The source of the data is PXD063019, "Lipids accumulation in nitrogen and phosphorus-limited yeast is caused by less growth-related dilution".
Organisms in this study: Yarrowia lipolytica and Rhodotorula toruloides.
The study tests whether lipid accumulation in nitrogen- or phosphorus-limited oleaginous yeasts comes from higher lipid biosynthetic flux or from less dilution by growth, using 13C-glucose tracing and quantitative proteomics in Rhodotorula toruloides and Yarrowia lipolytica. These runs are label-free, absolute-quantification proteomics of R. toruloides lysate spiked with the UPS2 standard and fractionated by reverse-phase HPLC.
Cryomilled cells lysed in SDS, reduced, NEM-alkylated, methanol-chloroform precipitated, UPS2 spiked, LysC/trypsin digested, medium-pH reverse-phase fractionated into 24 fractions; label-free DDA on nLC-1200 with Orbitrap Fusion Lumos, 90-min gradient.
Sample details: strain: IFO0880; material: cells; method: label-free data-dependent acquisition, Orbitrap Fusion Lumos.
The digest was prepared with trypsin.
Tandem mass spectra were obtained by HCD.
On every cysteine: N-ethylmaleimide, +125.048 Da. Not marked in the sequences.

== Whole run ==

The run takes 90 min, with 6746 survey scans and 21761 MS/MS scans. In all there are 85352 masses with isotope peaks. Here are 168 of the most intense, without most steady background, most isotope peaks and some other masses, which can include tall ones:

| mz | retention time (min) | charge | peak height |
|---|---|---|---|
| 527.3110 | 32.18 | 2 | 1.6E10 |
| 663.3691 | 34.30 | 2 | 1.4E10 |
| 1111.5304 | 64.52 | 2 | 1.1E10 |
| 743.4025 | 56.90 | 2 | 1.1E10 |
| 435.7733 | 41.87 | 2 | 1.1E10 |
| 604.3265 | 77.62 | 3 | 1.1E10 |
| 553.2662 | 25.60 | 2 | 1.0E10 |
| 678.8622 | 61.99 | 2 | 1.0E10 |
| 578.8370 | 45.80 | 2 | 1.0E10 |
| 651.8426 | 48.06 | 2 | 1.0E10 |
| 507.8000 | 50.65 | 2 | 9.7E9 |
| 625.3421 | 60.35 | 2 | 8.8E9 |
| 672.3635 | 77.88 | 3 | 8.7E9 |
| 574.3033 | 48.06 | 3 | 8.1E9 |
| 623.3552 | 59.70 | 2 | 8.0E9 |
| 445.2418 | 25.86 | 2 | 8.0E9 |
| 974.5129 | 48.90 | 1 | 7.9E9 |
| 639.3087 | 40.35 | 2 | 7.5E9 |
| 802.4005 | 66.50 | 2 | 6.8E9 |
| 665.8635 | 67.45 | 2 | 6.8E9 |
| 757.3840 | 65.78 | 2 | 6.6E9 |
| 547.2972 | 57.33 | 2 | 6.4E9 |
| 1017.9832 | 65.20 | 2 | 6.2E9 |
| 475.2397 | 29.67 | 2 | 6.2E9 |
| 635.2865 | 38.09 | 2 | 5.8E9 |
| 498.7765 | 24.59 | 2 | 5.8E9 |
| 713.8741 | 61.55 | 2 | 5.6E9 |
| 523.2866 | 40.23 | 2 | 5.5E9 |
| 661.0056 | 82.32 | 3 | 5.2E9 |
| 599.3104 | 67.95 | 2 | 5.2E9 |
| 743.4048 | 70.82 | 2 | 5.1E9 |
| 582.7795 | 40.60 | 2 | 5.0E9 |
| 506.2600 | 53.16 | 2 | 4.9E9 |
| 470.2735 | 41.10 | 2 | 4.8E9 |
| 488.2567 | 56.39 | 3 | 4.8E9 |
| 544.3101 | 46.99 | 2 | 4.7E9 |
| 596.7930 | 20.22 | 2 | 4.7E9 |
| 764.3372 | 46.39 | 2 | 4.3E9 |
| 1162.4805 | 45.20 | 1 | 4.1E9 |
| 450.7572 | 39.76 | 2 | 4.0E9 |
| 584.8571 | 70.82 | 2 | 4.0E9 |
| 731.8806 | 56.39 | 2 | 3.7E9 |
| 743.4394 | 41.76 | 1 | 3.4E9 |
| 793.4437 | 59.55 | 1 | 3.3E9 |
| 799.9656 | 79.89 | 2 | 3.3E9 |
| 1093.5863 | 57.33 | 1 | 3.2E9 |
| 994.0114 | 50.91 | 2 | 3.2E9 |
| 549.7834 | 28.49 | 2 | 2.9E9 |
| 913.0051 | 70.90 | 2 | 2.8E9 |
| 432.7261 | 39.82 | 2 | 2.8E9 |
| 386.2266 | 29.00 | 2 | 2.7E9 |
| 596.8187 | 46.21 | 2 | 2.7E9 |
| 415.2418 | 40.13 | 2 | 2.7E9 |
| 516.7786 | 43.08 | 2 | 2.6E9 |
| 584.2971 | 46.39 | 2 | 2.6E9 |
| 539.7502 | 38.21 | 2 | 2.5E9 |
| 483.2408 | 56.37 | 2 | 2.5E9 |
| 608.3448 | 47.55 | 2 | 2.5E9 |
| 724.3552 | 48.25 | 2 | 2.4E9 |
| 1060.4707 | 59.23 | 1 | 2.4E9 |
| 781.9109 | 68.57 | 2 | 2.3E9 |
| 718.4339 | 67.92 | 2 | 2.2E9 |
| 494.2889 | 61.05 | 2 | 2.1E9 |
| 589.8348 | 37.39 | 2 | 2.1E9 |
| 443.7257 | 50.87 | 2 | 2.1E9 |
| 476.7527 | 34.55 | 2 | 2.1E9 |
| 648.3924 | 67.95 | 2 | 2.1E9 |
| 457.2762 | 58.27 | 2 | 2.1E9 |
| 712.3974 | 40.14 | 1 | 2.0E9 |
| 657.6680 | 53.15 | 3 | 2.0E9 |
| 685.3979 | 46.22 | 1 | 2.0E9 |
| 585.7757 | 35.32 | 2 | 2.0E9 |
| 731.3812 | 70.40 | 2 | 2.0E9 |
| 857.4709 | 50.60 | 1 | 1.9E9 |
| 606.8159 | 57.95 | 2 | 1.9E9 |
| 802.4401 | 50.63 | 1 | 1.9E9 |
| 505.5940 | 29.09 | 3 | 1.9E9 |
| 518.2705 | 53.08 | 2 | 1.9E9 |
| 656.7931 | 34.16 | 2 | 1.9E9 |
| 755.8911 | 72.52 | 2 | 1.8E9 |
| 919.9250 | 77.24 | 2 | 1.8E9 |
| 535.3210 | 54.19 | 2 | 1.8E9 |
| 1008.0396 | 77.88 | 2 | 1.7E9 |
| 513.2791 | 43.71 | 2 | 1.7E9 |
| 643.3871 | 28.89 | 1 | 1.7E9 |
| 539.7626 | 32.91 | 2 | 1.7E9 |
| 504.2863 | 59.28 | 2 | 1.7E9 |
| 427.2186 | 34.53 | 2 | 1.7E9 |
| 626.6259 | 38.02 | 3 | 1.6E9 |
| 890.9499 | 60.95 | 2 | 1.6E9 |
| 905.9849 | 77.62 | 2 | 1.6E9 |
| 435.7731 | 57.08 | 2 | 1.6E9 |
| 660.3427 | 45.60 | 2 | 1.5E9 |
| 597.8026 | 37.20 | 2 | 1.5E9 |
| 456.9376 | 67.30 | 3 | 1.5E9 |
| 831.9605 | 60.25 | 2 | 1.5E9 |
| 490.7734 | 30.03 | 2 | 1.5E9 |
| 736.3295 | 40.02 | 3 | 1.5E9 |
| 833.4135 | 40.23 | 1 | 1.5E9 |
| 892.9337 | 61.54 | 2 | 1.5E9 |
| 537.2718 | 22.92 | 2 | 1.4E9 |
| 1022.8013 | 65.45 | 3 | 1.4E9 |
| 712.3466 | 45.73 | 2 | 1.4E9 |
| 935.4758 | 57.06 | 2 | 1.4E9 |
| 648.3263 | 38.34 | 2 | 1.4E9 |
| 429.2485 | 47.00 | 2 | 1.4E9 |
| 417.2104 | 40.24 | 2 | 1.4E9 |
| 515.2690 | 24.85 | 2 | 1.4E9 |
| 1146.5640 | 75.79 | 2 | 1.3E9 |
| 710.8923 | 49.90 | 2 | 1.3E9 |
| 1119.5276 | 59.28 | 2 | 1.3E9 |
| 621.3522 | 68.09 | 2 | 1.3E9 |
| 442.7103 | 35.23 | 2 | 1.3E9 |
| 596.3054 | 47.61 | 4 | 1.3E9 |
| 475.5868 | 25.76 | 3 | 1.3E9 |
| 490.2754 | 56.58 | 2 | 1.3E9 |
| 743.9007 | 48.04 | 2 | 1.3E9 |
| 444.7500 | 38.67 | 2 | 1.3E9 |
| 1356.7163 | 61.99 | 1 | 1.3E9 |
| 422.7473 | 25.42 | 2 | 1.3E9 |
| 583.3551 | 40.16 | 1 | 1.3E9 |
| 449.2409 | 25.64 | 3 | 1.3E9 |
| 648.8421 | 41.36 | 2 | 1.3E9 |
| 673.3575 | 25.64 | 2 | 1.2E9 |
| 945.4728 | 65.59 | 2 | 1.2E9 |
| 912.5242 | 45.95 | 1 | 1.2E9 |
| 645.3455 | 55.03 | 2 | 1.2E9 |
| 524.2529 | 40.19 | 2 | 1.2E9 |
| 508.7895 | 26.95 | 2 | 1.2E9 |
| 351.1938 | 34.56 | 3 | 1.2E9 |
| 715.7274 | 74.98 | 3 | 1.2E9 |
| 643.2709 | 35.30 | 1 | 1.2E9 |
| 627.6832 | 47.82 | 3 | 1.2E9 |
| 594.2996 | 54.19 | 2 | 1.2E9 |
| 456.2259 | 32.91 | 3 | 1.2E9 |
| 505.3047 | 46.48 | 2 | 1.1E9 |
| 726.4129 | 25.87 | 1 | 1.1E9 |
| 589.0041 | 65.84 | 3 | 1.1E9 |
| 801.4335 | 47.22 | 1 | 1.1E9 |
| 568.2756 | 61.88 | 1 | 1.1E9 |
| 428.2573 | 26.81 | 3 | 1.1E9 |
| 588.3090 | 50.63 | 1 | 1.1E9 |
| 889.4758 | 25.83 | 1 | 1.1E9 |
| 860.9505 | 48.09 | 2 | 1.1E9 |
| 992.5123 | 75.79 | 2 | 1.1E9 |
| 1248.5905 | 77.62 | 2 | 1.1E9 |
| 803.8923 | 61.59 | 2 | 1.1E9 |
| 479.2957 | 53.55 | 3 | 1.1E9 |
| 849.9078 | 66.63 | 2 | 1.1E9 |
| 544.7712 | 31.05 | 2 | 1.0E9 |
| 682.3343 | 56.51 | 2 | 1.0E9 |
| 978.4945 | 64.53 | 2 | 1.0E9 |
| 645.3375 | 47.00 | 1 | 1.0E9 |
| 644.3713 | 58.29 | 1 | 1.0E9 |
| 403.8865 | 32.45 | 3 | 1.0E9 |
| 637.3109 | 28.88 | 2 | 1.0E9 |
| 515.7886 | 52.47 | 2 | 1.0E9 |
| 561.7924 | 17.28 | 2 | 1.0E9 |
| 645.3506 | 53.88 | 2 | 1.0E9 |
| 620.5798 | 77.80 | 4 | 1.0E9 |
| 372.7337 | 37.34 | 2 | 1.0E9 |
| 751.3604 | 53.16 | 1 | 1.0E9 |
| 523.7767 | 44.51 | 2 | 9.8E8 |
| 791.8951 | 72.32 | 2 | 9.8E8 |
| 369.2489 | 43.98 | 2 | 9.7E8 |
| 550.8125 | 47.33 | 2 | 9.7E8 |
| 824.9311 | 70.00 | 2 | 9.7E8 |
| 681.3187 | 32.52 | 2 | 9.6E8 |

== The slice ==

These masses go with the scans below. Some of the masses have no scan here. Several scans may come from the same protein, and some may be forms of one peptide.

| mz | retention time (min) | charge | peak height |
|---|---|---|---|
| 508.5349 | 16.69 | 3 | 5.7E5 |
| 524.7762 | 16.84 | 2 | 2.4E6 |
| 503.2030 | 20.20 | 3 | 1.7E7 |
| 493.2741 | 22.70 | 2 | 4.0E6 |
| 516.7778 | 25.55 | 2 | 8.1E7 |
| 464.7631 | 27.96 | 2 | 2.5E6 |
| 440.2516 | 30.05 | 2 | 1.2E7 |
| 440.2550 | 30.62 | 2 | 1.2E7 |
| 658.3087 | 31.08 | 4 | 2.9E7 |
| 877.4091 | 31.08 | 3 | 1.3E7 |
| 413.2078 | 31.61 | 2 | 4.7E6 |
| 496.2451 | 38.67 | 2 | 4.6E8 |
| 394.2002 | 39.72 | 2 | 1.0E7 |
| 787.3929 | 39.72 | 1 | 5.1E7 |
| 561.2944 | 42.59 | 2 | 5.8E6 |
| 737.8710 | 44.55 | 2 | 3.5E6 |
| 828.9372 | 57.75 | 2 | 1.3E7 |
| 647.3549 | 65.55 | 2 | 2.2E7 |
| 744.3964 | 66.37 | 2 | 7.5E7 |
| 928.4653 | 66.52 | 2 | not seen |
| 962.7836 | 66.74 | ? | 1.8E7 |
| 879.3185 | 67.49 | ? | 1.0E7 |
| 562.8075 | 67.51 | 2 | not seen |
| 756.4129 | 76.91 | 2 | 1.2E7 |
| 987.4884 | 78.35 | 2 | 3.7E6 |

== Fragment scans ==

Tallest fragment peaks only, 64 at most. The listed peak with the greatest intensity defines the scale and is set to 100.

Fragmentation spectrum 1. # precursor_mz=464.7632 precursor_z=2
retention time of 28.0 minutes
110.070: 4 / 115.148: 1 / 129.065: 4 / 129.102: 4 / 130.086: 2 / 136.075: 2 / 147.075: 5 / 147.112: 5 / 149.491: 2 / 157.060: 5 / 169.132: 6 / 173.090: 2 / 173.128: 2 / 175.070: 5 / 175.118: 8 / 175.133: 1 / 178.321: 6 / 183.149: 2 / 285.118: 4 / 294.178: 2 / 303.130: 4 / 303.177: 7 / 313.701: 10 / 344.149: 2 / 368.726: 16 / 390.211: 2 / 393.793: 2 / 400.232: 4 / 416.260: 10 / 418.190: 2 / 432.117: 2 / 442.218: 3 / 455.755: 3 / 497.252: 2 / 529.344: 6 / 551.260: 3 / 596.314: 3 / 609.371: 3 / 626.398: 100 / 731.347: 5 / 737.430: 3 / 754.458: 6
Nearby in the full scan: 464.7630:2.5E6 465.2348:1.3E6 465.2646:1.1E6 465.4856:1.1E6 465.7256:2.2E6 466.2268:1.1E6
Assignment: SSQPLLQR, very strong
Fragment matches:
175.118 → y1
303.177 → y2
416.260 → y3
529.344 → y4
626.398 → y5
313.701 → y5(2+)
754.458 → y6
175.070 → b2
303.130 → b3
609.371 → y5-17
737.430 → y6-17
157.060 → b2-18
285.118 → b3-18
147.075 → a2
455.755 → precursor-18(2+)

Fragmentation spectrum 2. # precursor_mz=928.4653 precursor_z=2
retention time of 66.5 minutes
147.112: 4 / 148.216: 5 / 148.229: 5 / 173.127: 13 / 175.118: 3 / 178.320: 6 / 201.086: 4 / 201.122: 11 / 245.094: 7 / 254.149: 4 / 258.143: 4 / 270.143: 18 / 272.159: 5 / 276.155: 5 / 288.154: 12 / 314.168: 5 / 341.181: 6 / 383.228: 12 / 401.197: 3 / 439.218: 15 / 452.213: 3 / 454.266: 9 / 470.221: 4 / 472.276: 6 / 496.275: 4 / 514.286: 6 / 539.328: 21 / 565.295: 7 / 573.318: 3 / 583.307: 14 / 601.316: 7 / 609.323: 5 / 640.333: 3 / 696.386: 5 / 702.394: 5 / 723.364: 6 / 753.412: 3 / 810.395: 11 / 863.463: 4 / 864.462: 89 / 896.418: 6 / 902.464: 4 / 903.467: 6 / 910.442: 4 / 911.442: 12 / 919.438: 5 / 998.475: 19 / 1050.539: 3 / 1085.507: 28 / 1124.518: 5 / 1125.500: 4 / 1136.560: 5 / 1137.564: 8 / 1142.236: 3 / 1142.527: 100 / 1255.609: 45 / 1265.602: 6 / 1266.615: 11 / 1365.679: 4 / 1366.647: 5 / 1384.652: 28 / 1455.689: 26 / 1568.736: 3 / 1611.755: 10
Assignment: SLSLAELGSSTSNGLYEK, very strong
Fragment matches:
147.112 → y1
276.155 → y2
439.218 → y3
609.323 → y5
723.364 → y6
810.395 → y7
911.442 → y8
998.475 → y9
1085.507 → y10
1142.527 → y11
1255.609 → y12
1384.652 → y13
1455.689 → y14
201.122 → b2
288.154 → b3
472.276 → b5
601.316 → b6
258.143 → y2-18
1124.518 → y11-18
1125.500 → y11-17
1366.647 → y13-18
270.143 → b3-18
383.228 → b4-18
454.266 → b5-18
583.307 → b6-18
696.386 → b7-18
753.412 → b8-18
173.127 → a2
573.318 → a6
201.086 → internal-AE
254.149 → internal-SLA-18
272.159 → internal-SLA
314.168 → internal-LAE

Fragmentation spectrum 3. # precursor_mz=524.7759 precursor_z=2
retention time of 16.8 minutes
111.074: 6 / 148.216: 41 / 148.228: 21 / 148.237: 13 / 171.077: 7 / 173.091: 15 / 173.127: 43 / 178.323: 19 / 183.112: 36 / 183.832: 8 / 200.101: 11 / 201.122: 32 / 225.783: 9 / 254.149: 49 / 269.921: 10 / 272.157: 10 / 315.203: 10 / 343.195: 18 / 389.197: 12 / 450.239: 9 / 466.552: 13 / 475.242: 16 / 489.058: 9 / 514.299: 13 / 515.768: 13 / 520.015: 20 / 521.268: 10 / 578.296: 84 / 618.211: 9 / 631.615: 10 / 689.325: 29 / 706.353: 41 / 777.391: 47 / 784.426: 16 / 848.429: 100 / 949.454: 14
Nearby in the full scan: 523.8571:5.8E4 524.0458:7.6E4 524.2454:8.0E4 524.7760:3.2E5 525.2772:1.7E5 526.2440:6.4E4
Assignment: VTAAQGAGM[+15.9949]VK, very strong
Fragment matches:
450.239 → y4
521.268 → y5
578.296 → y6
706.353 → y7
777.391 → y8
389.197 → y8(2+)
848.429 → y9
475.242 → y10(2+)
201.122 → b2
272.157 → b3
343.195 → b4
514.299 → y6-64
689.325 → y7-17
784.426 → y9-64
183.112 → b2-18
254.149 → b3-18
173.127 → a2
315.203 → a4
515.768 → precursor-18(2+)
173.091 → internal-TA
200.101 → internal-AQ

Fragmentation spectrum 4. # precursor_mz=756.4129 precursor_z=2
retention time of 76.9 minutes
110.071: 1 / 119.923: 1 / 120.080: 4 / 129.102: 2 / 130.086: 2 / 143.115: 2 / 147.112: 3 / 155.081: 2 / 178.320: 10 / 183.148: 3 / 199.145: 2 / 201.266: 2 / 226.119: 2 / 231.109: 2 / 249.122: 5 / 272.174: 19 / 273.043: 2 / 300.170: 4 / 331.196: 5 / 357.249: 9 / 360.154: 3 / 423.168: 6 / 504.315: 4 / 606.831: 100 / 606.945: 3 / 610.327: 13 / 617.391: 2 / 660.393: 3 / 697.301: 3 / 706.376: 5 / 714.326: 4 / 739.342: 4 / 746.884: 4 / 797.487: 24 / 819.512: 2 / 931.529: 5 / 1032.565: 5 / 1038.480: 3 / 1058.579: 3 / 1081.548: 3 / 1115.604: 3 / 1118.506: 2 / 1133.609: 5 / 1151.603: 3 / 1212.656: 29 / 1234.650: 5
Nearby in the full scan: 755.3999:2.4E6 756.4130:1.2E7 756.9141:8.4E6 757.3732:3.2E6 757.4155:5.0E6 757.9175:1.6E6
Assignment: WIPGANNVADILTK, very strong
Fragment matches:
147.112 → y1
660.393 → y6
1058.579 → y10
1115.604 → y11
1212.656 → y12
606.831 → y12(2+)
300.170 → b2
1038.480 → b10
1151.603 → b11
129.102 → y1-18
130.086 → y1-17
272.174 → a2
155.081 → internal-PG
226.119 → internal-PGA

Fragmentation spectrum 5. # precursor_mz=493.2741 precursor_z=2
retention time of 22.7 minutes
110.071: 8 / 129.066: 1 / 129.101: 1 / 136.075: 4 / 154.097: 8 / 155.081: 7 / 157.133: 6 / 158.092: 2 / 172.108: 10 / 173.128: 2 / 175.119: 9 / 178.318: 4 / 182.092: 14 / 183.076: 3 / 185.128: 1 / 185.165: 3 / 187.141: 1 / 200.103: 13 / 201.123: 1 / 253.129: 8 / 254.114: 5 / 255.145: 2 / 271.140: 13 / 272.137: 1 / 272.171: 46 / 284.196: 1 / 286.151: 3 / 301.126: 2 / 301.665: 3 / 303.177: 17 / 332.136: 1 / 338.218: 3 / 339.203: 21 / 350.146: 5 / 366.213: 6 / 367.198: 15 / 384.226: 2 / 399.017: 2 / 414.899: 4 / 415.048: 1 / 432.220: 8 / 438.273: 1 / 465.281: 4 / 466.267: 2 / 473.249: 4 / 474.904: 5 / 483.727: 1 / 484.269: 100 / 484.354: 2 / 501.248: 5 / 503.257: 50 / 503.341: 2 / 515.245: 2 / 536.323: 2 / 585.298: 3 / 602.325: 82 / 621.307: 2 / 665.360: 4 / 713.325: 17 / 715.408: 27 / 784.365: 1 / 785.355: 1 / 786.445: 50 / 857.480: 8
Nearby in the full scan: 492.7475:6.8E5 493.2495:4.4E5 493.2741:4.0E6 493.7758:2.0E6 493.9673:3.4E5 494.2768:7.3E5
Assignment: QAAIVAEQR, very strong
Fragment matches:
175.119 → y1
303.177 → y2
432.220 → y3
503.257 → y4
602.325 → y5
301.665 → y5(2+)
715.408 → y6
786.445 → y7
857.480 → y8
200.103 → b2
271.140 → b3
384.226 → b4
158.092 → y1-17
286.151 → y2-17
585.298 → y5-17
182.092 → b2-18
183.076 → b2-17
253.129 → b3-18
254.114 → b3-17
366.213 → b4-18
367.198 → b4-17
465.281 → b5-18
466.267 → b5-17
536.323 → b6-18
665.360 → b7-18
172.108 → a2
484.269 → precursor-18(2+)
157.133 → internal-AI-28
185.128 → internal-AI
284.196 → internal-AIV

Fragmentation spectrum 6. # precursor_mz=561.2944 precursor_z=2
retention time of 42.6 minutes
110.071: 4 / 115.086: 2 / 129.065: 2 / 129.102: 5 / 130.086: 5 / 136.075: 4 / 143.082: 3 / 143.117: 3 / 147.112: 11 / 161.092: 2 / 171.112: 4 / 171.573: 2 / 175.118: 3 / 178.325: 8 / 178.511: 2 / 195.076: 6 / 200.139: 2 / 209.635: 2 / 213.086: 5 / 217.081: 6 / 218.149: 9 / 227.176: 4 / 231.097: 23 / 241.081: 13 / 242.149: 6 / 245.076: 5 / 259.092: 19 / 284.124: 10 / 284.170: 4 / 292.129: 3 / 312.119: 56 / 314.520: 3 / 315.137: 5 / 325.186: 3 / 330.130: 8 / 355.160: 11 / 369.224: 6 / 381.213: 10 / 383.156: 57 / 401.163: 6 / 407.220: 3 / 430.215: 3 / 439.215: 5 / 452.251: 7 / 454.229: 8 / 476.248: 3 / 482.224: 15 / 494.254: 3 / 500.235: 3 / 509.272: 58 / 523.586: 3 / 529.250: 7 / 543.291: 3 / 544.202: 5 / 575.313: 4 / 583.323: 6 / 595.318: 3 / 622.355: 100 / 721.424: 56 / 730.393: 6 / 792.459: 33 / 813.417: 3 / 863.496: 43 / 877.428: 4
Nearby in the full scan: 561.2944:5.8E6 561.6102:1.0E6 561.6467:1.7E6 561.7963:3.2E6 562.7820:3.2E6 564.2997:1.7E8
Assignment: EEAAVLGAYAK, very strong
Fragment matches:
147.112 → y1
218.149 → y2
381.213 → y3
452.251 → y4
509.272 → y5
622.355 → y6
721.424 → y7
792.459 → y8
863.496 → y9
259.092 → b2
330.130 → b3
401.163 → b4
500.235 → b5
129.102 → y1-18
130.086 → y1-17
200.139 → y2-18
241.081 → b2-18
312.119 → b3-18
383.156 → b4-18
482.224 → b5-18
231.097 → a2
115.086 → internal-AA-28
129.065 → internal-GA
143.082 → internal-AA
143.117 → internal-AV-28
171.112 → internal-AV
242.149 → internal-AAV
292.129 → internal-GAY
136.075 → immonium Y

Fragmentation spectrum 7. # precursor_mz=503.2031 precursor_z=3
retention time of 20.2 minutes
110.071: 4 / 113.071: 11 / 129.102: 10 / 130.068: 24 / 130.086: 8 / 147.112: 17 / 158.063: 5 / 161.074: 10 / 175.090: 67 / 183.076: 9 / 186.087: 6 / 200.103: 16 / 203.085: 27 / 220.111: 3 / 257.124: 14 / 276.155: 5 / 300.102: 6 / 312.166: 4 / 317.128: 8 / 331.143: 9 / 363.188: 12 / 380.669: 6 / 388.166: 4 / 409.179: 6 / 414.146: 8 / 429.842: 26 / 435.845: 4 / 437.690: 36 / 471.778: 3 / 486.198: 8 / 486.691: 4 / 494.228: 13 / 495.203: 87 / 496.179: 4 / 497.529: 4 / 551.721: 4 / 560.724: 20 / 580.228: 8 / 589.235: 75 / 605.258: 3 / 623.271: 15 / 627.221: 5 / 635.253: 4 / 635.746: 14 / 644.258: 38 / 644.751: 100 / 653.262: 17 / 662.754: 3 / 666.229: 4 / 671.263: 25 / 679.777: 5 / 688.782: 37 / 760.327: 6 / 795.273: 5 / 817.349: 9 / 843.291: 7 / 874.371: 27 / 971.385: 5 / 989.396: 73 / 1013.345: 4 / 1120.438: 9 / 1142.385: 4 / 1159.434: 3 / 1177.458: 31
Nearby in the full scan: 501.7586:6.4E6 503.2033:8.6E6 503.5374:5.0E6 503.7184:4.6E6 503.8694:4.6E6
Assignment: MAQGMN[+0.9840]GGHEMSEK, very strong
Fragment matches:
147.112 → y1
276.155 → y2
363.188 → y3
494.228 → y4
623.271 → y5
760.327 → y6
380.669 → y6(2+)
817.349 → y7
409.179 → y7(2+)
874.371 → y8
437.690 → y8(2+)
989.396 → y9
495.203 → y9(2+)
1120.438 → y10
560.724 → y10(2+)
1177.458 → y11
589.235 → y11(2+)
653.262 → y12(2+)
435.845 → y12(3+)
688.782 → y13(2+)
203.085 → b2
331.143 → b3
388.166 → b4
129.102 → y1-18
130.086 → y1-17
130.068 → y2-17(2+)
605.258 → y5-18
971.385 → y9-18
486.198 → y9-18(2+)
486.691 → y9-17(2+)
551.721 → y10-18(2+)
580.228 → y11-18(2+)
644.258 → y12-18(2+)
644.751 → y12-17(2+)
679.777 → y13-18(2+)
175.090 → a2
497.529 → precursor-17(3+)
186.087 → internal-QG
200.103 → internal-AQ
257.124 → internal-AQG
317.128 → internal-QGM
110.071 → immonium H

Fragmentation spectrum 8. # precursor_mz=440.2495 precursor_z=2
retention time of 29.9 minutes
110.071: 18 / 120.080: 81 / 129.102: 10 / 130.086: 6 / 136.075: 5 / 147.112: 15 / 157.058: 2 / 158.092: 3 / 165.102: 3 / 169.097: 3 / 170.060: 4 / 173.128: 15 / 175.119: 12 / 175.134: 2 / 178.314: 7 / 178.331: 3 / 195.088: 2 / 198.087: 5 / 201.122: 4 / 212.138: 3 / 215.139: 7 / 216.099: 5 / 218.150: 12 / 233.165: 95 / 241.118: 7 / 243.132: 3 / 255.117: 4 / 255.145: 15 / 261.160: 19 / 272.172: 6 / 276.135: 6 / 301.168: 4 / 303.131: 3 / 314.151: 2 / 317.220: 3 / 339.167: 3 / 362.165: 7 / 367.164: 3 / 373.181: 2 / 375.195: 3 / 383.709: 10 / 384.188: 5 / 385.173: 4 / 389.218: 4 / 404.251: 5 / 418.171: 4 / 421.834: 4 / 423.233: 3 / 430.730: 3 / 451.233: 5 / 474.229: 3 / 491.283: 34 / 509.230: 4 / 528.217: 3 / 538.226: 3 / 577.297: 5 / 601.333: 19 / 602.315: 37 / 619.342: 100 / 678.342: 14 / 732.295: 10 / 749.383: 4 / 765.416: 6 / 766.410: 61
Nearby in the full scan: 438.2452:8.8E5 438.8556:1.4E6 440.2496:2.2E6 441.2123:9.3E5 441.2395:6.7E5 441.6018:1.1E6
Assignment: LFQSSVAK, very strong
Fragment matches:
147.112 → y1
218.150 → y2
317.220 → y3
404.251 → y4
491.283 → y5
619.342 → y6
766.410 → y7
383.709 → y7(2+)
261.160 → b2
389.218 → b3
129.102 → y1-18
130.086 → y1-17
201.122 → y2-17
601.333 → y6-18
602.315 → y6-17
301.168 → y6-18(2+)
749.383 → y7-17
375.195 → y7-17(2+)
233.165 → a2
198.087 → internal-QS-18
216.099 → internal-QS
276.135 → internal-FQ
303.131 → internal-QSS
120.080 → immonium F

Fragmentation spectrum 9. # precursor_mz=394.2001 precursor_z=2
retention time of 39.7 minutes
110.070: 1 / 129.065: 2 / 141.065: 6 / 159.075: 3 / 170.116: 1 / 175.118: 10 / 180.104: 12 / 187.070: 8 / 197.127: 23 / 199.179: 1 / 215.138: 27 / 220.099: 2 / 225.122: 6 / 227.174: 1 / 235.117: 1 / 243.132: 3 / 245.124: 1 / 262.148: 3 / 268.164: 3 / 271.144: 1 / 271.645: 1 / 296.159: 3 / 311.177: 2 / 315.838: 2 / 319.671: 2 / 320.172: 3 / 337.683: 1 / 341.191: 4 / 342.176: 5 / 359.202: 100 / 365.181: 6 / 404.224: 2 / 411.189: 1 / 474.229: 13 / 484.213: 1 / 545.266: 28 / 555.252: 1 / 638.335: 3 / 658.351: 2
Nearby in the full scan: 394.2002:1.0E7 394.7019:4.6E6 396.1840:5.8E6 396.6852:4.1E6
Assignment: ELADPSR, very strong
Fragment matches:
175.118 → y1
262.148 → y2
359.202 → y3
474.229 → y4
545.266 → y5
658.351 → y6
243.132 → b2
245.124 → y2-17
341.191 → y3-18
342.176 → y3-17
225.122 → b2-18
296.159 → b3-18
411.189 → b4-18
215.138 → a2
159.075 → internal-AD-28
187.070 → internal-AD

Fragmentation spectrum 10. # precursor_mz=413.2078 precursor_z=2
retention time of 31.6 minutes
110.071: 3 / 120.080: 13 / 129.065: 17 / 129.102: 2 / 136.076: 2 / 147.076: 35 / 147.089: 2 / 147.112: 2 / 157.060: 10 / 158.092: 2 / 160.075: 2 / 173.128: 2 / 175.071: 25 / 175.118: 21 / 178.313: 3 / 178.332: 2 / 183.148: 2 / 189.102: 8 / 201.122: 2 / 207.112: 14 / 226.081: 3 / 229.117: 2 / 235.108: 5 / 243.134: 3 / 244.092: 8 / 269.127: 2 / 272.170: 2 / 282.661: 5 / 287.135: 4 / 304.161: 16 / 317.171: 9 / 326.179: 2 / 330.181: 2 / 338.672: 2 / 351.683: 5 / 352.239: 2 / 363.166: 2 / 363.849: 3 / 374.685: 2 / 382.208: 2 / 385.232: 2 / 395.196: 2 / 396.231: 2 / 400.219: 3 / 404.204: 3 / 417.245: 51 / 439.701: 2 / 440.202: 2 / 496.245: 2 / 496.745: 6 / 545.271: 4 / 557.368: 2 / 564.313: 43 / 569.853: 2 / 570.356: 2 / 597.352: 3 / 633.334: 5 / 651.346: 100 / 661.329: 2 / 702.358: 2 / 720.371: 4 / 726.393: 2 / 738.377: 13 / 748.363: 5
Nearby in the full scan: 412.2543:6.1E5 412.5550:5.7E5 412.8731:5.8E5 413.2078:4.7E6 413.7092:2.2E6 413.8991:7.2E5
Assignment: SSSFLER, strong
Fragment matches:
175.118 → y1
304.161 → y2
417.245 → y3
564.313 → y4
282.661 → y4(2+)
651.346 → y5
326.179 → y5(2+)
738.377 → y6
175.071 → b2
158.092 → y1-17
287.135 → y2-17
400.219 → y3-17
633.334 → y5-18
317.171 → y5-18(2+)
720.371 → y6-18
157.060 → b2-18
244.092 → b3-18
147.076 → a2
404.204 → precursor-18(2+)
207.112 → internal-SF-28
235.108 → internal-SF
243.134 → internal-LE
120.080 → immonium F

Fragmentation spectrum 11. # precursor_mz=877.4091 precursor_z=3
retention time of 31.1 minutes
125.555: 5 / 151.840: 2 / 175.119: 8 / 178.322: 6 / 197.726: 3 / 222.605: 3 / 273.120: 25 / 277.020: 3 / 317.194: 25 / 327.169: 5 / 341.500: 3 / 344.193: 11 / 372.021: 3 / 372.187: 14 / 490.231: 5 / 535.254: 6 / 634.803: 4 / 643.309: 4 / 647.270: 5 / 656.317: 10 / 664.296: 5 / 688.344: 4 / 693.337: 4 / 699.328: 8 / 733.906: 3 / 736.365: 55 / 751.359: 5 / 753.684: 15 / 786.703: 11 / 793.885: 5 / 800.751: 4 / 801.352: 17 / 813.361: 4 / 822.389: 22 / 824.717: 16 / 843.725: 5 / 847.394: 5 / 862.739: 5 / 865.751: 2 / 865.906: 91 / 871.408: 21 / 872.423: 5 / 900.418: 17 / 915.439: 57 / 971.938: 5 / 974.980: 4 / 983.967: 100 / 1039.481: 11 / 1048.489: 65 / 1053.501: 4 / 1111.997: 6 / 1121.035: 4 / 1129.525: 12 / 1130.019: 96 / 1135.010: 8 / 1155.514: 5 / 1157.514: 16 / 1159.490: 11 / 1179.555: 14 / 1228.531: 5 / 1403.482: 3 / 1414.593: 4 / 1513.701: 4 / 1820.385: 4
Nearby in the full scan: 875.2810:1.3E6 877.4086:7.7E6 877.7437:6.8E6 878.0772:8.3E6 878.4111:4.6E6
Assignment: TGNVYEHVSGDSVRPSQEANADAAR, very strong
Fragment matches:
175.119 → y1
317.194 → y3
688.344 → y7
1129.525 → y11
643.309 → y12(2+)
736.365 → y14(2+)
793.885 → y15(2+)
822.389 → y16(2+)
865.906 → y17(2+)
915.439 → y18(2+)
983.967 → y19(2+)
1048.489 → y20(2+)
1130.019 → y21(2+)
1179.555 → y22(2+)
786.703 → y22(3+)
824.717 → y23(3+)
843.725 → y24(3+)
273.120 → b3
372.187 → b4
535.254 → b5
664.296 → b6
801.352 → b7
900.418 → b8
1159.490 → b11
751.359 → b14(2+)
971.938 → b18(2+)
1157.514 → b22(2+)
634.803 → y12-17(2+)
1039.481 → y20-18(2+)
647.270 → b6-17
1228.531 → b12-18
344.193 → a4
872.423 → a8
871.408 → precursor-18(3+)

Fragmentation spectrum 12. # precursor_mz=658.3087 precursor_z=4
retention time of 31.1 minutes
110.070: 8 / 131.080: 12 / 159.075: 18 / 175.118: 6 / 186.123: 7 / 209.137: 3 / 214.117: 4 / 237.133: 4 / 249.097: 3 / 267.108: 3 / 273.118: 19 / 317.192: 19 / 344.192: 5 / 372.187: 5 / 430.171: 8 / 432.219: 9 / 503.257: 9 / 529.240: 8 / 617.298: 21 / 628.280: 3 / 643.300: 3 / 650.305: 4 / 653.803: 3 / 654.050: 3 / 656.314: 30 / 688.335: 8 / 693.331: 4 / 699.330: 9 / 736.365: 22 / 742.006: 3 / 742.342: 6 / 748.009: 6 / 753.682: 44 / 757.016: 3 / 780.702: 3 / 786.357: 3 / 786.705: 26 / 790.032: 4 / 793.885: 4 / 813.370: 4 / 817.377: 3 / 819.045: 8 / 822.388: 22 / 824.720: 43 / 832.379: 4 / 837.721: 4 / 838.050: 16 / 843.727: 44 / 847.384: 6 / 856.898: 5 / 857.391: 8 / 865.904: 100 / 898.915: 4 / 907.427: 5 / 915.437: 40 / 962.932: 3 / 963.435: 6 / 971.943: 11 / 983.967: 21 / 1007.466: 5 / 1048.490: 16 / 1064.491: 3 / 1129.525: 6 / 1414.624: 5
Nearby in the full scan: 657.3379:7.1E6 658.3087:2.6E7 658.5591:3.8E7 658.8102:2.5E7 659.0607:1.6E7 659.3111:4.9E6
Same neutral mass as scan 11, at another charge and at about the same time. The peaks in common include that scan's y16(2+), y17(2+), y18(2+), y19(2+), y20(2+), y22(3+), y23(3+) and y24(3+).
Assignment: TGNVYEHVSGDSVRPSQEANADAAR, very strong
Fragment matches:
175.118 → y1
317.192 → y3
432.219 → y4
503.257 → y5
617.298 → y6
688.335 → y7
817.377 → y8
1129.525 → y11
736.365 → y14(2+)
793.885 → y15(2+)
822.388 → y16(2+)
865.904 → y17(2+)
915.437 → y18(2+)
983.967 → y19(2+)
656.314 → y19(3+)
1048.490 → y20(2+)
699.330 → y20(3+)
753.682 → y21(3+)
786.705 → y22(3+)
824.720 → y23(3+)
843.727 → y24(3+)
159.075 → b2
273.118 → b3
372.187 → b4
907.427 → b17(2+)
971.943 → b18(2+)
1007.466 → b19(2+)
1064.491 → b20(2+)
856.898 → y17-18(2+)
857.391 → y17-17(2+)
742.342 → b14-18(2+)
898.915 → b17-17(2+)
962.932 → b18-18(2+)
963.435 → b18-17(2+)
131.080 → a2
344.192 → a4
653.803 → precursor-18(4+)
654.050 → precursor-17(4+)
186.123 → internal-NV-28
209.137 → internal-HV-28
214.117 → internal-NV
237.133 → internal-HV
249.097 → internal-EH-18
267.108 → internal-EH
430.171 → internal-YEH
529.240 → internal-VYEH
110.070 → immonium H

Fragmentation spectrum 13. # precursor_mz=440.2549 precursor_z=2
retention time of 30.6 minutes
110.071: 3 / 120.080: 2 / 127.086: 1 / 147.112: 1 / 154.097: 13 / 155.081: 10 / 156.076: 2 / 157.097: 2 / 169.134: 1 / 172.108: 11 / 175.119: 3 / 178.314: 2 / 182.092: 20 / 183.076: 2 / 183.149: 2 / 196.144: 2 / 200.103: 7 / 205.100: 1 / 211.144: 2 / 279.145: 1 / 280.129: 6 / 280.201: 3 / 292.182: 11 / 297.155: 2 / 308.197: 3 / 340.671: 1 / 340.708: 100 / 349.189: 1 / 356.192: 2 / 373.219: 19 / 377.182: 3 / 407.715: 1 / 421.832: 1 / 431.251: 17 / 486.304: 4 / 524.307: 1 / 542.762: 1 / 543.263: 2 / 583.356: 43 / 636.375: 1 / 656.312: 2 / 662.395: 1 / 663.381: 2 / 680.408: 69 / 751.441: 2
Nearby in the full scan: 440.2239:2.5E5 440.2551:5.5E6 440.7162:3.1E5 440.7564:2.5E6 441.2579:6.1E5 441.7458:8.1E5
Assignment: QAPPLPTR, very strong
Fragment matches:
175.119 → y1
373.219 → y3
486.304 → y4
583.356 → y5
292.182 → y5(2+)
680.408 → y6
340.708 → y6(2+)
751.441 → y7
200.103 → b2
297.155 → b3
356.192 → y3-17
662.395 → y6-18
663.381 → y6-17
182.092 → b2-18
183.076 → b2-17
279.145 → b3-18
280.129 → b3-17
377.182 → b4-17
172.108 → a2
431.251 → precursor-18(2+)
183.149 → internal-PL-28
211.144 → internal-PL
308.197 → internal-PPL

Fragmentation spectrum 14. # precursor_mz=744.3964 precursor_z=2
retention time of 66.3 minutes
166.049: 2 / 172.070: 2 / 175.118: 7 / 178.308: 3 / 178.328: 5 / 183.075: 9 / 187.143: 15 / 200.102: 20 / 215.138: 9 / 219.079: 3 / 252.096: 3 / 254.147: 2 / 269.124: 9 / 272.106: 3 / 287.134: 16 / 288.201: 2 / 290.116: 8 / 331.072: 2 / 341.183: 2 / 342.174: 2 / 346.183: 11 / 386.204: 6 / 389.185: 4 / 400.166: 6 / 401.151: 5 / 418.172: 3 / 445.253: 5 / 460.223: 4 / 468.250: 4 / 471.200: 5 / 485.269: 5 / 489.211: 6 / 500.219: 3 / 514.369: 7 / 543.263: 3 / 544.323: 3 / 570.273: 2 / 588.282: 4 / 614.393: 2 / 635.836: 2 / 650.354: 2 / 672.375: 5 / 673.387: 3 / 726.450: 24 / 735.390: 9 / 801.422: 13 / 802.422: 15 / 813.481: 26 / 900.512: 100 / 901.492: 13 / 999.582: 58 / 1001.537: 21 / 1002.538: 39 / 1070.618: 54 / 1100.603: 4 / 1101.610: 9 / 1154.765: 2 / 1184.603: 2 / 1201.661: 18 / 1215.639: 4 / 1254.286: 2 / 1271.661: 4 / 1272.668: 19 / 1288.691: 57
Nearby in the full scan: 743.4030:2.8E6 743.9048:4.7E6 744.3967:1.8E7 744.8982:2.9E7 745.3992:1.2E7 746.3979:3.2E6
Assignment: AQSMAVSSPDLLLR, very strong
Fragment matches:
175.118 → y1
288.201 → y2
514.369 → y4
726.450 → y6
813.481 → y7
900.512 → y8
999.582 → y9
1070.618 → y10
1201.661 → y11
1288.691 → y12
200.102 → b2
287.134 → b3
418.172 → b4
489.211 → b5
588.282 → b6
1271.661 → y12-17
183.075 → b2-17
269.124 → b3-18
400.166 → b4-18
401.151 → b4-17
471.200 → b5-18
570.273 → b6-18
735.390 → precursor-18(2+)
219.079 → internal-SM
272.106 → internal-SMA-18
290.116 → internal-SMA
389.185 → internal-SMAV
Likely co-fragmented peptide: TLGNVTVEQVVGGGR/2 at m/z 743.40, with b2 215.138, y4 346.183, b4 386.204, y5 445.253, b5 485.269, y6 544.323, y7 672.375, y8 801.422, y10 1001.537, y11 1100.603

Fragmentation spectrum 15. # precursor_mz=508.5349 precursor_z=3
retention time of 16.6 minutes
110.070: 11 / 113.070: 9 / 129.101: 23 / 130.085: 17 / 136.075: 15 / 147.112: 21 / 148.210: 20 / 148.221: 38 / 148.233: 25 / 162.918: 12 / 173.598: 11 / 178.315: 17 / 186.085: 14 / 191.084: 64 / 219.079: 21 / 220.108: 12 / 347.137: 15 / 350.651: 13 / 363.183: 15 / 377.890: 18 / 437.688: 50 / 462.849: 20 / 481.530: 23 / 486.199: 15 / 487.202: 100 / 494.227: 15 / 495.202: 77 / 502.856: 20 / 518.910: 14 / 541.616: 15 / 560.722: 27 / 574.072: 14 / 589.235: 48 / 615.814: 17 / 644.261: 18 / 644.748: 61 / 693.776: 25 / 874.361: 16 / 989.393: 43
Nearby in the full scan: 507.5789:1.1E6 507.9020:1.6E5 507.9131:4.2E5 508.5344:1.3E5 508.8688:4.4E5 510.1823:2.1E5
Against scan 7, the neutral mass is about 16.00 Da heavier. Shared peaks include that scan's y3, y4, y8, y8(2+), y9, y9(2+), y10(2+) and y11(2+). Moved by the same mass: scan 7's b2 to 219.079, b3 to 347.137.
Assignment: M[+15.9949]AQGMN[+0.9840]GGHEMSEK, very strong
Fragment matches:
147.112 → y1
363.183 → y3
494.227 → y4
874.361 → y8
437.688 → y8(2+)
989.393 → y9
495.202 → y9(2+)
560.722 → y10(2+)
589.235 → y11(2+)
219.079 → b2
347.137 → b3
129.101 → y1-18
130.085 → y1-17
486.199 → y9-18(2+)
644.261 → y12-18(2+)
644.748 → y12-17(2+)
191.084 → a2
487.202 → precursor-64(3+)
502.856 → precursor-17(3+)
110.070 → immonium H

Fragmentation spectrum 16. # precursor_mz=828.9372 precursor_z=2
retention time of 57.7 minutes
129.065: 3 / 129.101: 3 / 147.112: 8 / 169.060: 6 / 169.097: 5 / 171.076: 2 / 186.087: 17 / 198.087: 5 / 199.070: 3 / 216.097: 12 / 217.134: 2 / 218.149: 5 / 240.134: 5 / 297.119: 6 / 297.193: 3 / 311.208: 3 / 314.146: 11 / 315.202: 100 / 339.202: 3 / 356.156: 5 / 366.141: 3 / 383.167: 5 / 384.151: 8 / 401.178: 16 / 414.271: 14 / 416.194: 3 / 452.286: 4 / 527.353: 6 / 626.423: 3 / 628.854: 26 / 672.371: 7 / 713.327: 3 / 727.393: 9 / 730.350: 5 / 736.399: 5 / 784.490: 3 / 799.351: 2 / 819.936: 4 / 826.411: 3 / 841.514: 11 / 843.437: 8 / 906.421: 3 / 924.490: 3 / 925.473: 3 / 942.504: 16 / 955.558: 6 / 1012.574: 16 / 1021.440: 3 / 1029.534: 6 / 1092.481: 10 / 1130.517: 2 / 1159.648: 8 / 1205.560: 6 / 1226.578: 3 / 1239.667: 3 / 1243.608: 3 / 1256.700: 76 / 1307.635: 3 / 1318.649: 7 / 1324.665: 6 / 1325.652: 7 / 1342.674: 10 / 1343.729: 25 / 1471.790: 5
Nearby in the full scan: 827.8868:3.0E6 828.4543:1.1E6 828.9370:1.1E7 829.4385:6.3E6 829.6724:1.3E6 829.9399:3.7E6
Assignment: GQQSPFGNGSAVLVPAK, very strong
Fragment matches:
147.112 → y1
218.149 → y2
315.202 → y3
414.271 → y4
527.353 → y5
626.423 → y6
784.490 → y8
841.514 → y9
955.558 → y10
1012.574 → y11
1159.648 → y12
1256.700 → y13
628.854 → y13(2+)
1343.729 → y14
672.371 → y14(2+)
1471.790 → y15
736.399 → y15(2+)
186.087 → b2
314.146 → b3
401.178 → b4
1130.517 → b12
1243.608 → b13
1342.674 → b14
129.101 → y1-18
297.193 → y3-18
1239.667 → y13-17
727.393 → y15-18(2+)
169.060 → b2-17
297.119 → b3-17
383.167 → b4-18
384.151 → b4-17
1226.578 → b13-17
1324.665 → b14-18
1325.652 → b14-17
819.936 → precursor-18(2+)
169.097 → internal-PA
198.087 → internal-QS-18
216.097 → internal-QS
416.194 → internal-PFGN

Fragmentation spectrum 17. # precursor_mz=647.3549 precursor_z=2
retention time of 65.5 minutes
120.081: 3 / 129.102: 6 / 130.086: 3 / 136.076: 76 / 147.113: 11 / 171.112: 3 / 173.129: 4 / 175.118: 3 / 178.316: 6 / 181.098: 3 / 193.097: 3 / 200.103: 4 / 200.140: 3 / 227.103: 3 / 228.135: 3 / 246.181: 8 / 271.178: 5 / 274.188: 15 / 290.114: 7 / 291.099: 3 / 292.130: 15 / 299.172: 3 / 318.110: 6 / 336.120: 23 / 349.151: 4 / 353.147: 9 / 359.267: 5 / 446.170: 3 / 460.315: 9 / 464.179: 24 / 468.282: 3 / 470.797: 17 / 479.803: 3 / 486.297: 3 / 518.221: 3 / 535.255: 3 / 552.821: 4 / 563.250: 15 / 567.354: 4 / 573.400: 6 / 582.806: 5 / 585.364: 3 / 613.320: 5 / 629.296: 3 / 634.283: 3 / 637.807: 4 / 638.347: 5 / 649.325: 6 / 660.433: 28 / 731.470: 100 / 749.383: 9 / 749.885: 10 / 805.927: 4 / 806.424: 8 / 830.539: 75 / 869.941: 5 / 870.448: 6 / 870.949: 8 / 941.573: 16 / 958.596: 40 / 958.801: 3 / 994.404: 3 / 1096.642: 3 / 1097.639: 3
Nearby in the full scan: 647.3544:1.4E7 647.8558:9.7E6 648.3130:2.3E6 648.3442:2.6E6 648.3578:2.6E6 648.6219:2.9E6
Assignment: DGYQVASLTLVK, very strong
Fragment matches:
147.113 → y1
246.181 → y2
359.267 → y3
460.315 → y4
573.400 → y5
660.433 → y6
731.470 → y7
830.539 → y8
958.596 → y9
479.803 → y9(2+)
336.120 → b3
464.179 → b4
563.250 → b5
634.283 → b6
129.102 → y1-18
130.086 → y1-17
941.573 → y9-17
470.797 → y9-18(2+)
552.821 → y10-17(2+)
318.110 → b3-18
446.170 → b4-18
535.255 → a5
171.112 → internal-VA
200.140 → internal-QV-28
228.135 → internal-QV
292.130 → internal-YQ
299.172 → internal-QVA
349.151 → internal-GYQ
136.076 → immonium Y

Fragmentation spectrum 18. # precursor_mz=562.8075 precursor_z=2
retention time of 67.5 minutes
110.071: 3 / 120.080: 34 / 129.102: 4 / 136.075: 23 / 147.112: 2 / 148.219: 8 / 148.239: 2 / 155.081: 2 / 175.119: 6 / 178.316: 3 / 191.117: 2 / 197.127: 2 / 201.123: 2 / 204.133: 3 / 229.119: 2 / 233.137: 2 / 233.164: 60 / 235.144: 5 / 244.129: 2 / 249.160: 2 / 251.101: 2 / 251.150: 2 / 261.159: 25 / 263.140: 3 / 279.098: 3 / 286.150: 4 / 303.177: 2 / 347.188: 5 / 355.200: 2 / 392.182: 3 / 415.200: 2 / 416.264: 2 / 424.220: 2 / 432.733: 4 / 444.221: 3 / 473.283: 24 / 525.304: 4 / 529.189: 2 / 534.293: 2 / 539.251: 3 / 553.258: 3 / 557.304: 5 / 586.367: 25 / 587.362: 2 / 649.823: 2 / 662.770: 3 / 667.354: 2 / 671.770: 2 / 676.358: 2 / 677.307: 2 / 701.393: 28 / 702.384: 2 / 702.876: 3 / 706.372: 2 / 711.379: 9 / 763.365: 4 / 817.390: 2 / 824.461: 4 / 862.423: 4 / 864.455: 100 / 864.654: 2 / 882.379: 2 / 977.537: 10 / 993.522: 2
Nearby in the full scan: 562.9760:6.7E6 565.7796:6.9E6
Assignment: FLYDLGLQR, very strong
Fragment matches:
175.119 → y1
303.177 → y2
416.264 → y3
473.283 → y4
586.367 → y5
701.393 → y6
864.455 → y7
432.733 → y7(2+)
977.537 → y8
261.159 → b2
424.220 → b3
539.251 → b4
286.150 → y2-17
233.164 → a2
201.123 → internal-DL-28
229.119 → internal-DL
251.101 → internal-YD-28
279.098 → internal-YD
392.182 → internal-LYD
120.080 → immonium F
136.075 → immonium Y

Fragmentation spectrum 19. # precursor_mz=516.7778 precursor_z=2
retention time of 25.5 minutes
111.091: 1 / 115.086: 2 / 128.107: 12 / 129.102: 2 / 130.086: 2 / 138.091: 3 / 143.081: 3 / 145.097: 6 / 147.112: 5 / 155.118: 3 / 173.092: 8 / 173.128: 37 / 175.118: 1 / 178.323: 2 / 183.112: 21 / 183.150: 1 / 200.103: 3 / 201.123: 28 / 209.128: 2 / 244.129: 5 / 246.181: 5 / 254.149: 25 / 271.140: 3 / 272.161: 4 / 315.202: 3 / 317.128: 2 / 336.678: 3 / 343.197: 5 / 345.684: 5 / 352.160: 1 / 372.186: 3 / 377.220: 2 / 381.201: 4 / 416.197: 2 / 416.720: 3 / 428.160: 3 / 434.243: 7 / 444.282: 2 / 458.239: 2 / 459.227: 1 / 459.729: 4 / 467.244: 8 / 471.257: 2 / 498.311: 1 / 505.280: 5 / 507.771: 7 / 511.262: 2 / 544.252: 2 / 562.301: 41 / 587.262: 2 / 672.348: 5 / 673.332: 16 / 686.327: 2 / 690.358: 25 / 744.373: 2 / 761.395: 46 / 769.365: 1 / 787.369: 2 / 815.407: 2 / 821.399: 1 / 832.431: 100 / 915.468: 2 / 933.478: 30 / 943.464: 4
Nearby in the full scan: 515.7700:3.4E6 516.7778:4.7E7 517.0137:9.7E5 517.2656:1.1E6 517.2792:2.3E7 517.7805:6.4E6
Compared with scan 3, the neutral mass is about 16.00 Da lighter. Recurring here: that scan's b2, b3 and b4. Shifted by that mass: scan 3's y4 to 434.243, y5 to 505.280, y6 to 562.301, y7 to 690.358, y8 to 761.395.
Assignment: VTAAQGAGMVK, very strong
Fragment matches:
147.112 → y1
246.181 → y2
377.220 → y3
434.243 → y4
505.280 → y5
562.301 → y6
690.358 → y7
345.684 → y7(2+)
761.395 → y8
381.201 → y8(2+)
832.431 → y9
416.720 → y9(2+)
933.478 → y10
467.244 → y10(2+)
201.123 → b2
272.161 → b3
343.197 → b4
471.257 → b5
787.369 → b9
129.102 → y1-18
130.086 → y1-17
673.332 → y7-17
744.373 → y8-17
815.407 → y9-17
915.468 → y10-18
458.239 → y10-18(2+)
183.112 → b2-18
254.149 → b3-18
769.365 → b9-18
173.128 → a2
315.202 → a4
507.771 → precursor-18(2+)
115.086 → internal-AA-28
143.081 → internal-AA
145.097 → internal-TA-28
173.092 → internal-TA
200.103 → internal-AQ
244.129 → internal-TAA
271.140 → internal-AAQ
317.128 → internal-GAGM
372.186 → internal-TAAQ

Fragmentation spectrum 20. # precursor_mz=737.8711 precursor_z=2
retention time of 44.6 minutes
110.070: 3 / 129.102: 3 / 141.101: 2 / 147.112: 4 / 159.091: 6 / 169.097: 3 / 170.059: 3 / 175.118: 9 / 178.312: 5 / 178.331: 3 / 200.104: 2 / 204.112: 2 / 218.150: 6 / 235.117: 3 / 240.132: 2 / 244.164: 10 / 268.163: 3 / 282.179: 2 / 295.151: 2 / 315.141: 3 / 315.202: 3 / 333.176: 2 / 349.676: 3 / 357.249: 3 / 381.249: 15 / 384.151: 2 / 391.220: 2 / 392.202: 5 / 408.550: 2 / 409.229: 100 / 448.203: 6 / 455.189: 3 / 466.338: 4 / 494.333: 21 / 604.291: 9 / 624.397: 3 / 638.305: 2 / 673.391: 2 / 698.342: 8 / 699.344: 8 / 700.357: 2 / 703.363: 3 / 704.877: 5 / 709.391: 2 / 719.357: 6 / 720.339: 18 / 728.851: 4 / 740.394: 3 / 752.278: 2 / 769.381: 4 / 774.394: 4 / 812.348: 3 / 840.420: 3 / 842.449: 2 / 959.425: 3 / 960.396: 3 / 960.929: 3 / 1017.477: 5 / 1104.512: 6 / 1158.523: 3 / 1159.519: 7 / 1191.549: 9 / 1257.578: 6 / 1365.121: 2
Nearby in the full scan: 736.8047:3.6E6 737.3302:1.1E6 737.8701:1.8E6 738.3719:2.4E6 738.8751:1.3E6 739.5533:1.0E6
Assignment: LGLSSDQAVGVDGEK, strong
Fragment matches:
147.112 → y1
333.176 → y3
448.203 → y4
604.291 → y6
703.363 → y7
774.394 → y8
1017.477 → y10
1104.512 → y11
1191.549 → y12
129.102 → y1-18

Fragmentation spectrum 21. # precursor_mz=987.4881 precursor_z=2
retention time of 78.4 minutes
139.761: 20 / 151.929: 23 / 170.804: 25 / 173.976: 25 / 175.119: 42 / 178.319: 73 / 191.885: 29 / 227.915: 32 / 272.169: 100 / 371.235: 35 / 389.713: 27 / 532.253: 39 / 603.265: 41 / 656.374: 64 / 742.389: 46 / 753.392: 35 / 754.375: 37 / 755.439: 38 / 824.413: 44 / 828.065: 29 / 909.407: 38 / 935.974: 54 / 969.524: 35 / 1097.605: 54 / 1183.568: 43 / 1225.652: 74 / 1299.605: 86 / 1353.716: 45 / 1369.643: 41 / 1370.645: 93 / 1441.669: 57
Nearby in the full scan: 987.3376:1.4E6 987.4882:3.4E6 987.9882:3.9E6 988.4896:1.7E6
Assignment: EWTGFQQQDVVGDLVPR, very strong
Fragment matches:
175.119 → y1
272.169 → y2
371.235 → y3
656.374 → y6
755.439 → y7
969.524 → y9
1097.605 → y10
1225.652 → y11
1353.716 → y12
742.389 → y13-17(2+)
603.265 → b5-18
532.253 → internal-FQQQ

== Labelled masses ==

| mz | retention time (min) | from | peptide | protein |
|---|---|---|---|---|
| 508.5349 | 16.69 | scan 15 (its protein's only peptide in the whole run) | M[+15.9949]AQGMN[+0.9840]GGHEMSEK | Ammonium transporter (A0A0K3CC54) (rests on one peptide) |
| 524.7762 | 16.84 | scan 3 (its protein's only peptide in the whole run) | VTAAQGAGM[+15.9949]VK | RHTO0S24e02080g1_1 (A0A061BH16) (rests on one peptide) |
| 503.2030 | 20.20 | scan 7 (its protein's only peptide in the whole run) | MAQGMN[+0.9840]GGHEMSEK | Ammonium transporter (A0A0K3CC54) (rests on one peptide) |
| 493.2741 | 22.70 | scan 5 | QAAIVAEQR | FGENESH: predicted gene_9.72 protein (A0A0K3CKB1) |
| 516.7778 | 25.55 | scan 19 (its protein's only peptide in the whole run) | VTAAQGAGMVK | RHTO0S24e02080g1_1 (A0A061BH16) (rests on one peptide) |
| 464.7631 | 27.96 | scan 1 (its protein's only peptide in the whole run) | SSQPLLQR | BY PROTMAP: gi|472585950|gb|EMS23492.1| vacuolar transporter chaperone 1 [Rhodosporidium toruloides NP11] gi|647395652|emb|CDR37243.1| RHTO0S02e12486g1_1 [Rhodosporidium toruloides] (A0A0K3CDR6) (rests on one peptide) |
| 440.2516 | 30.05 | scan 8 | LFQSSVAK | BY PROTMAP: gi|472582500|gb|EMS20186.1| BAR adaptor protein [Rhodosporidium toruloides NP11] gi|647402372|emb|CDR48626.1| RHTO0S19e01024g1_1 [Rhodosporidium toruloides] (A0A0K3CND9) |
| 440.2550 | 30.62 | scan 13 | QAPPLPTR | BY PROTMAP: gi|472582500|gb|EMS20186.1| BAR adaptor protein [Rhodosporidium toruloides NP11] gi|647402372|emb|CDR48626.1| RHTO0S19e01024g1_1 [Rhodosporidium toruloides] (A0A0K3CND9) |
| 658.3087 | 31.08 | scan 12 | TGNVYEHVSGDSVRPSQEANADAAR | FGENESH: predicted gene_9.72 protein (A0A0K3CKB1) |
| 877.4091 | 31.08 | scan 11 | TGNVYEHVSGDSVRPSQEANADAAR | FGENESH: predicted gene_9.72 protein (A0A0K3CKB1) |
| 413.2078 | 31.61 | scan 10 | SSSFLER | BY PROTMAP: gi|472582500|gb|EMS20186.1| BAR adaptor protein [Rhodosporidium toruloides NP11] gi|647402372|emb|CDR48626.1| RHTO0S19e01024g1_1 [Rhodosporidium toruloides] (A0A0K3CND9) |
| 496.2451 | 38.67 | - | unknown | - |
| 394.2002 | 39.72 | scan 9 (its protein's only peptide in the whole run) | ELADPSR | BY PROTMAP: gi|472588360|gb|EMS25832.1| L-xylulose reductase [Rhodosporidium toruloides NP11] gi|647396151|emb|CDR38174.1| RHTO0S03e05094g1_1 [Rhodosporidium toruloides] (A0A0K3C873) (rests on one peptide) |
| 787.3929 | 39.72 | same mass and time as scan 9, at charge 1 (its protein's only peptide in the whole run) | ELADPSR | BY PROTMAP: gi|472588360|gb|EMS25832.1| L-xylulose reductase [Rhodosporidium toruloides NP11] gi|647396151|emb|CDR38174.1| RHTO0S03e05094g1_1 [Rhodosporidium toruloides] (A0A0K3C873) (rests on one peptide) |
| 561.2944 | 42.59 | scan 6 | EEAAVLGAYAK | BY PROTMAP: gi|472582498|gb|EMS20184.1| B-block binding subunit of TFIIIC family protein [Rhodosporidium toruloides NP11] gi|647402374|emb|CDR48628.1| RHTO0S19e01068g1_1 [Rhodosporidium toruloides] (A0A0K3CPW1) |
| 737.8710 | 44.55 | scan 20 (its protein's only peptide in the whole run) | LGLSSDQAVGVDGEK | RHTO0S03e10858g1_1 (A0A061ALV7) (rests on one peptide) |
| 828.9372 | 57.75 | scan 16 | GQQSPFGNGSAVLVPAK | BY PROTMAP: gi|472585139|gb|EMS22705.1| Rgp1 family protein [Rhodosporidium toruloides NP11] gi|647400096|emb|CDR45202.1| RHTO0S10e06722g1_1 [Rhodosporidium toruloides] (A0A0K3CFK7) |
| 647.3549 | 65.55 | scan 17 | DGYQVASLTLVK | BY PROTMAP: gi|472585139|gb|EMS22705.1| Rgp1 family protein [Rhodosporidium toruloides NP11] gi|647400096|emb|CDR45202.1| RHTO0S10e06722g1_1 [Rhodosporidium toruloides] (A0A0K3CFK7) |
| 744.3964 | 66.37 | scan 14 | AQSMAVSSPDLLLR | BY PROTMAP: gi|472585139|gb|EMS22705.1| Rgp1 family protein [Rhodosporidium toruloides NP11] gi|647400096|emb|CDR45202.1| RHTO0S10e06722g1_1 [Rhodosporidium toruloides] (A0A0K3CFK7) |
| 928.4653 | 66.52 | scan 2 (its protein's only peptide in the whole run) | SLSLAELGSSTSNGLYEK | Sodium/calcium exchanger protein-domain containing protein (A0A2T0A556) (rests on one peptide) |
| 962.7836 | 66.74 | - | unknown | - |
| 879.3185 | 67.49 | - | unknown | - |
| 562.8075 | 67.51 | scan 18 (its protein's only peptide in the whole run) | FLYDLGLQR | RHTO0S04e02850g1_1 (A0A061ANS9) (rests on one peptide) |
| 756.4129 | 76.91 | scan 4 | WIPGANNVADILTK | FGENESH: predicted gene_9.72 protein (A0A0K3CKB1) |
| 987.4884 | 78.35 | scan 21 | EWTGFQQQDVVGDLVPR | FGENESH: predicted gene_9.72 protein (A0A0K3CKB1) |

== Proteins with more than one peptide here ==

- Scans 4, 5, 11, 12 and 21: 4 peptides of FGENESH: predicted gene_9.72 protein (FGENESH: predicted gene_9.72, A0A0K3CKB1). These scans cover residues 39-72, 967-983 and 1431-1444 of its 1762 residues.
- Scans 8, 10 and 13: 3 peptides of BY PROTMAP: gi|472582500|gb|EMS20186.1| BAR adaptor protein [Rhodosporidium toruloides NP11] gi|647402372|emb|CDR48626.1| RHTO0S19e01024g1_1 [Rhodosporidium toruloides] (FGENESH: predicted gene_13.184, A0A0K3CND9). These scans cover residues 56-63, 260-267 and 328-334 of its 577 residues.
- Scans 14, 16 and 17: 3 peptides of BY PROTMAP: gi|472585139|gb|EMS22705.1| Rgp1 family protein [Rhodosporidium toruloides NP11] gi|647400096|emb|CDR45202.1| RHTO0S10e06722g1_1 [Rhodosporidium toruloides] (FGENESH: predicted gene_6.125, A0A0K3CFK7). These scans cover residues 216-229, 811-822 and 1063-1079 of its 1107 residues.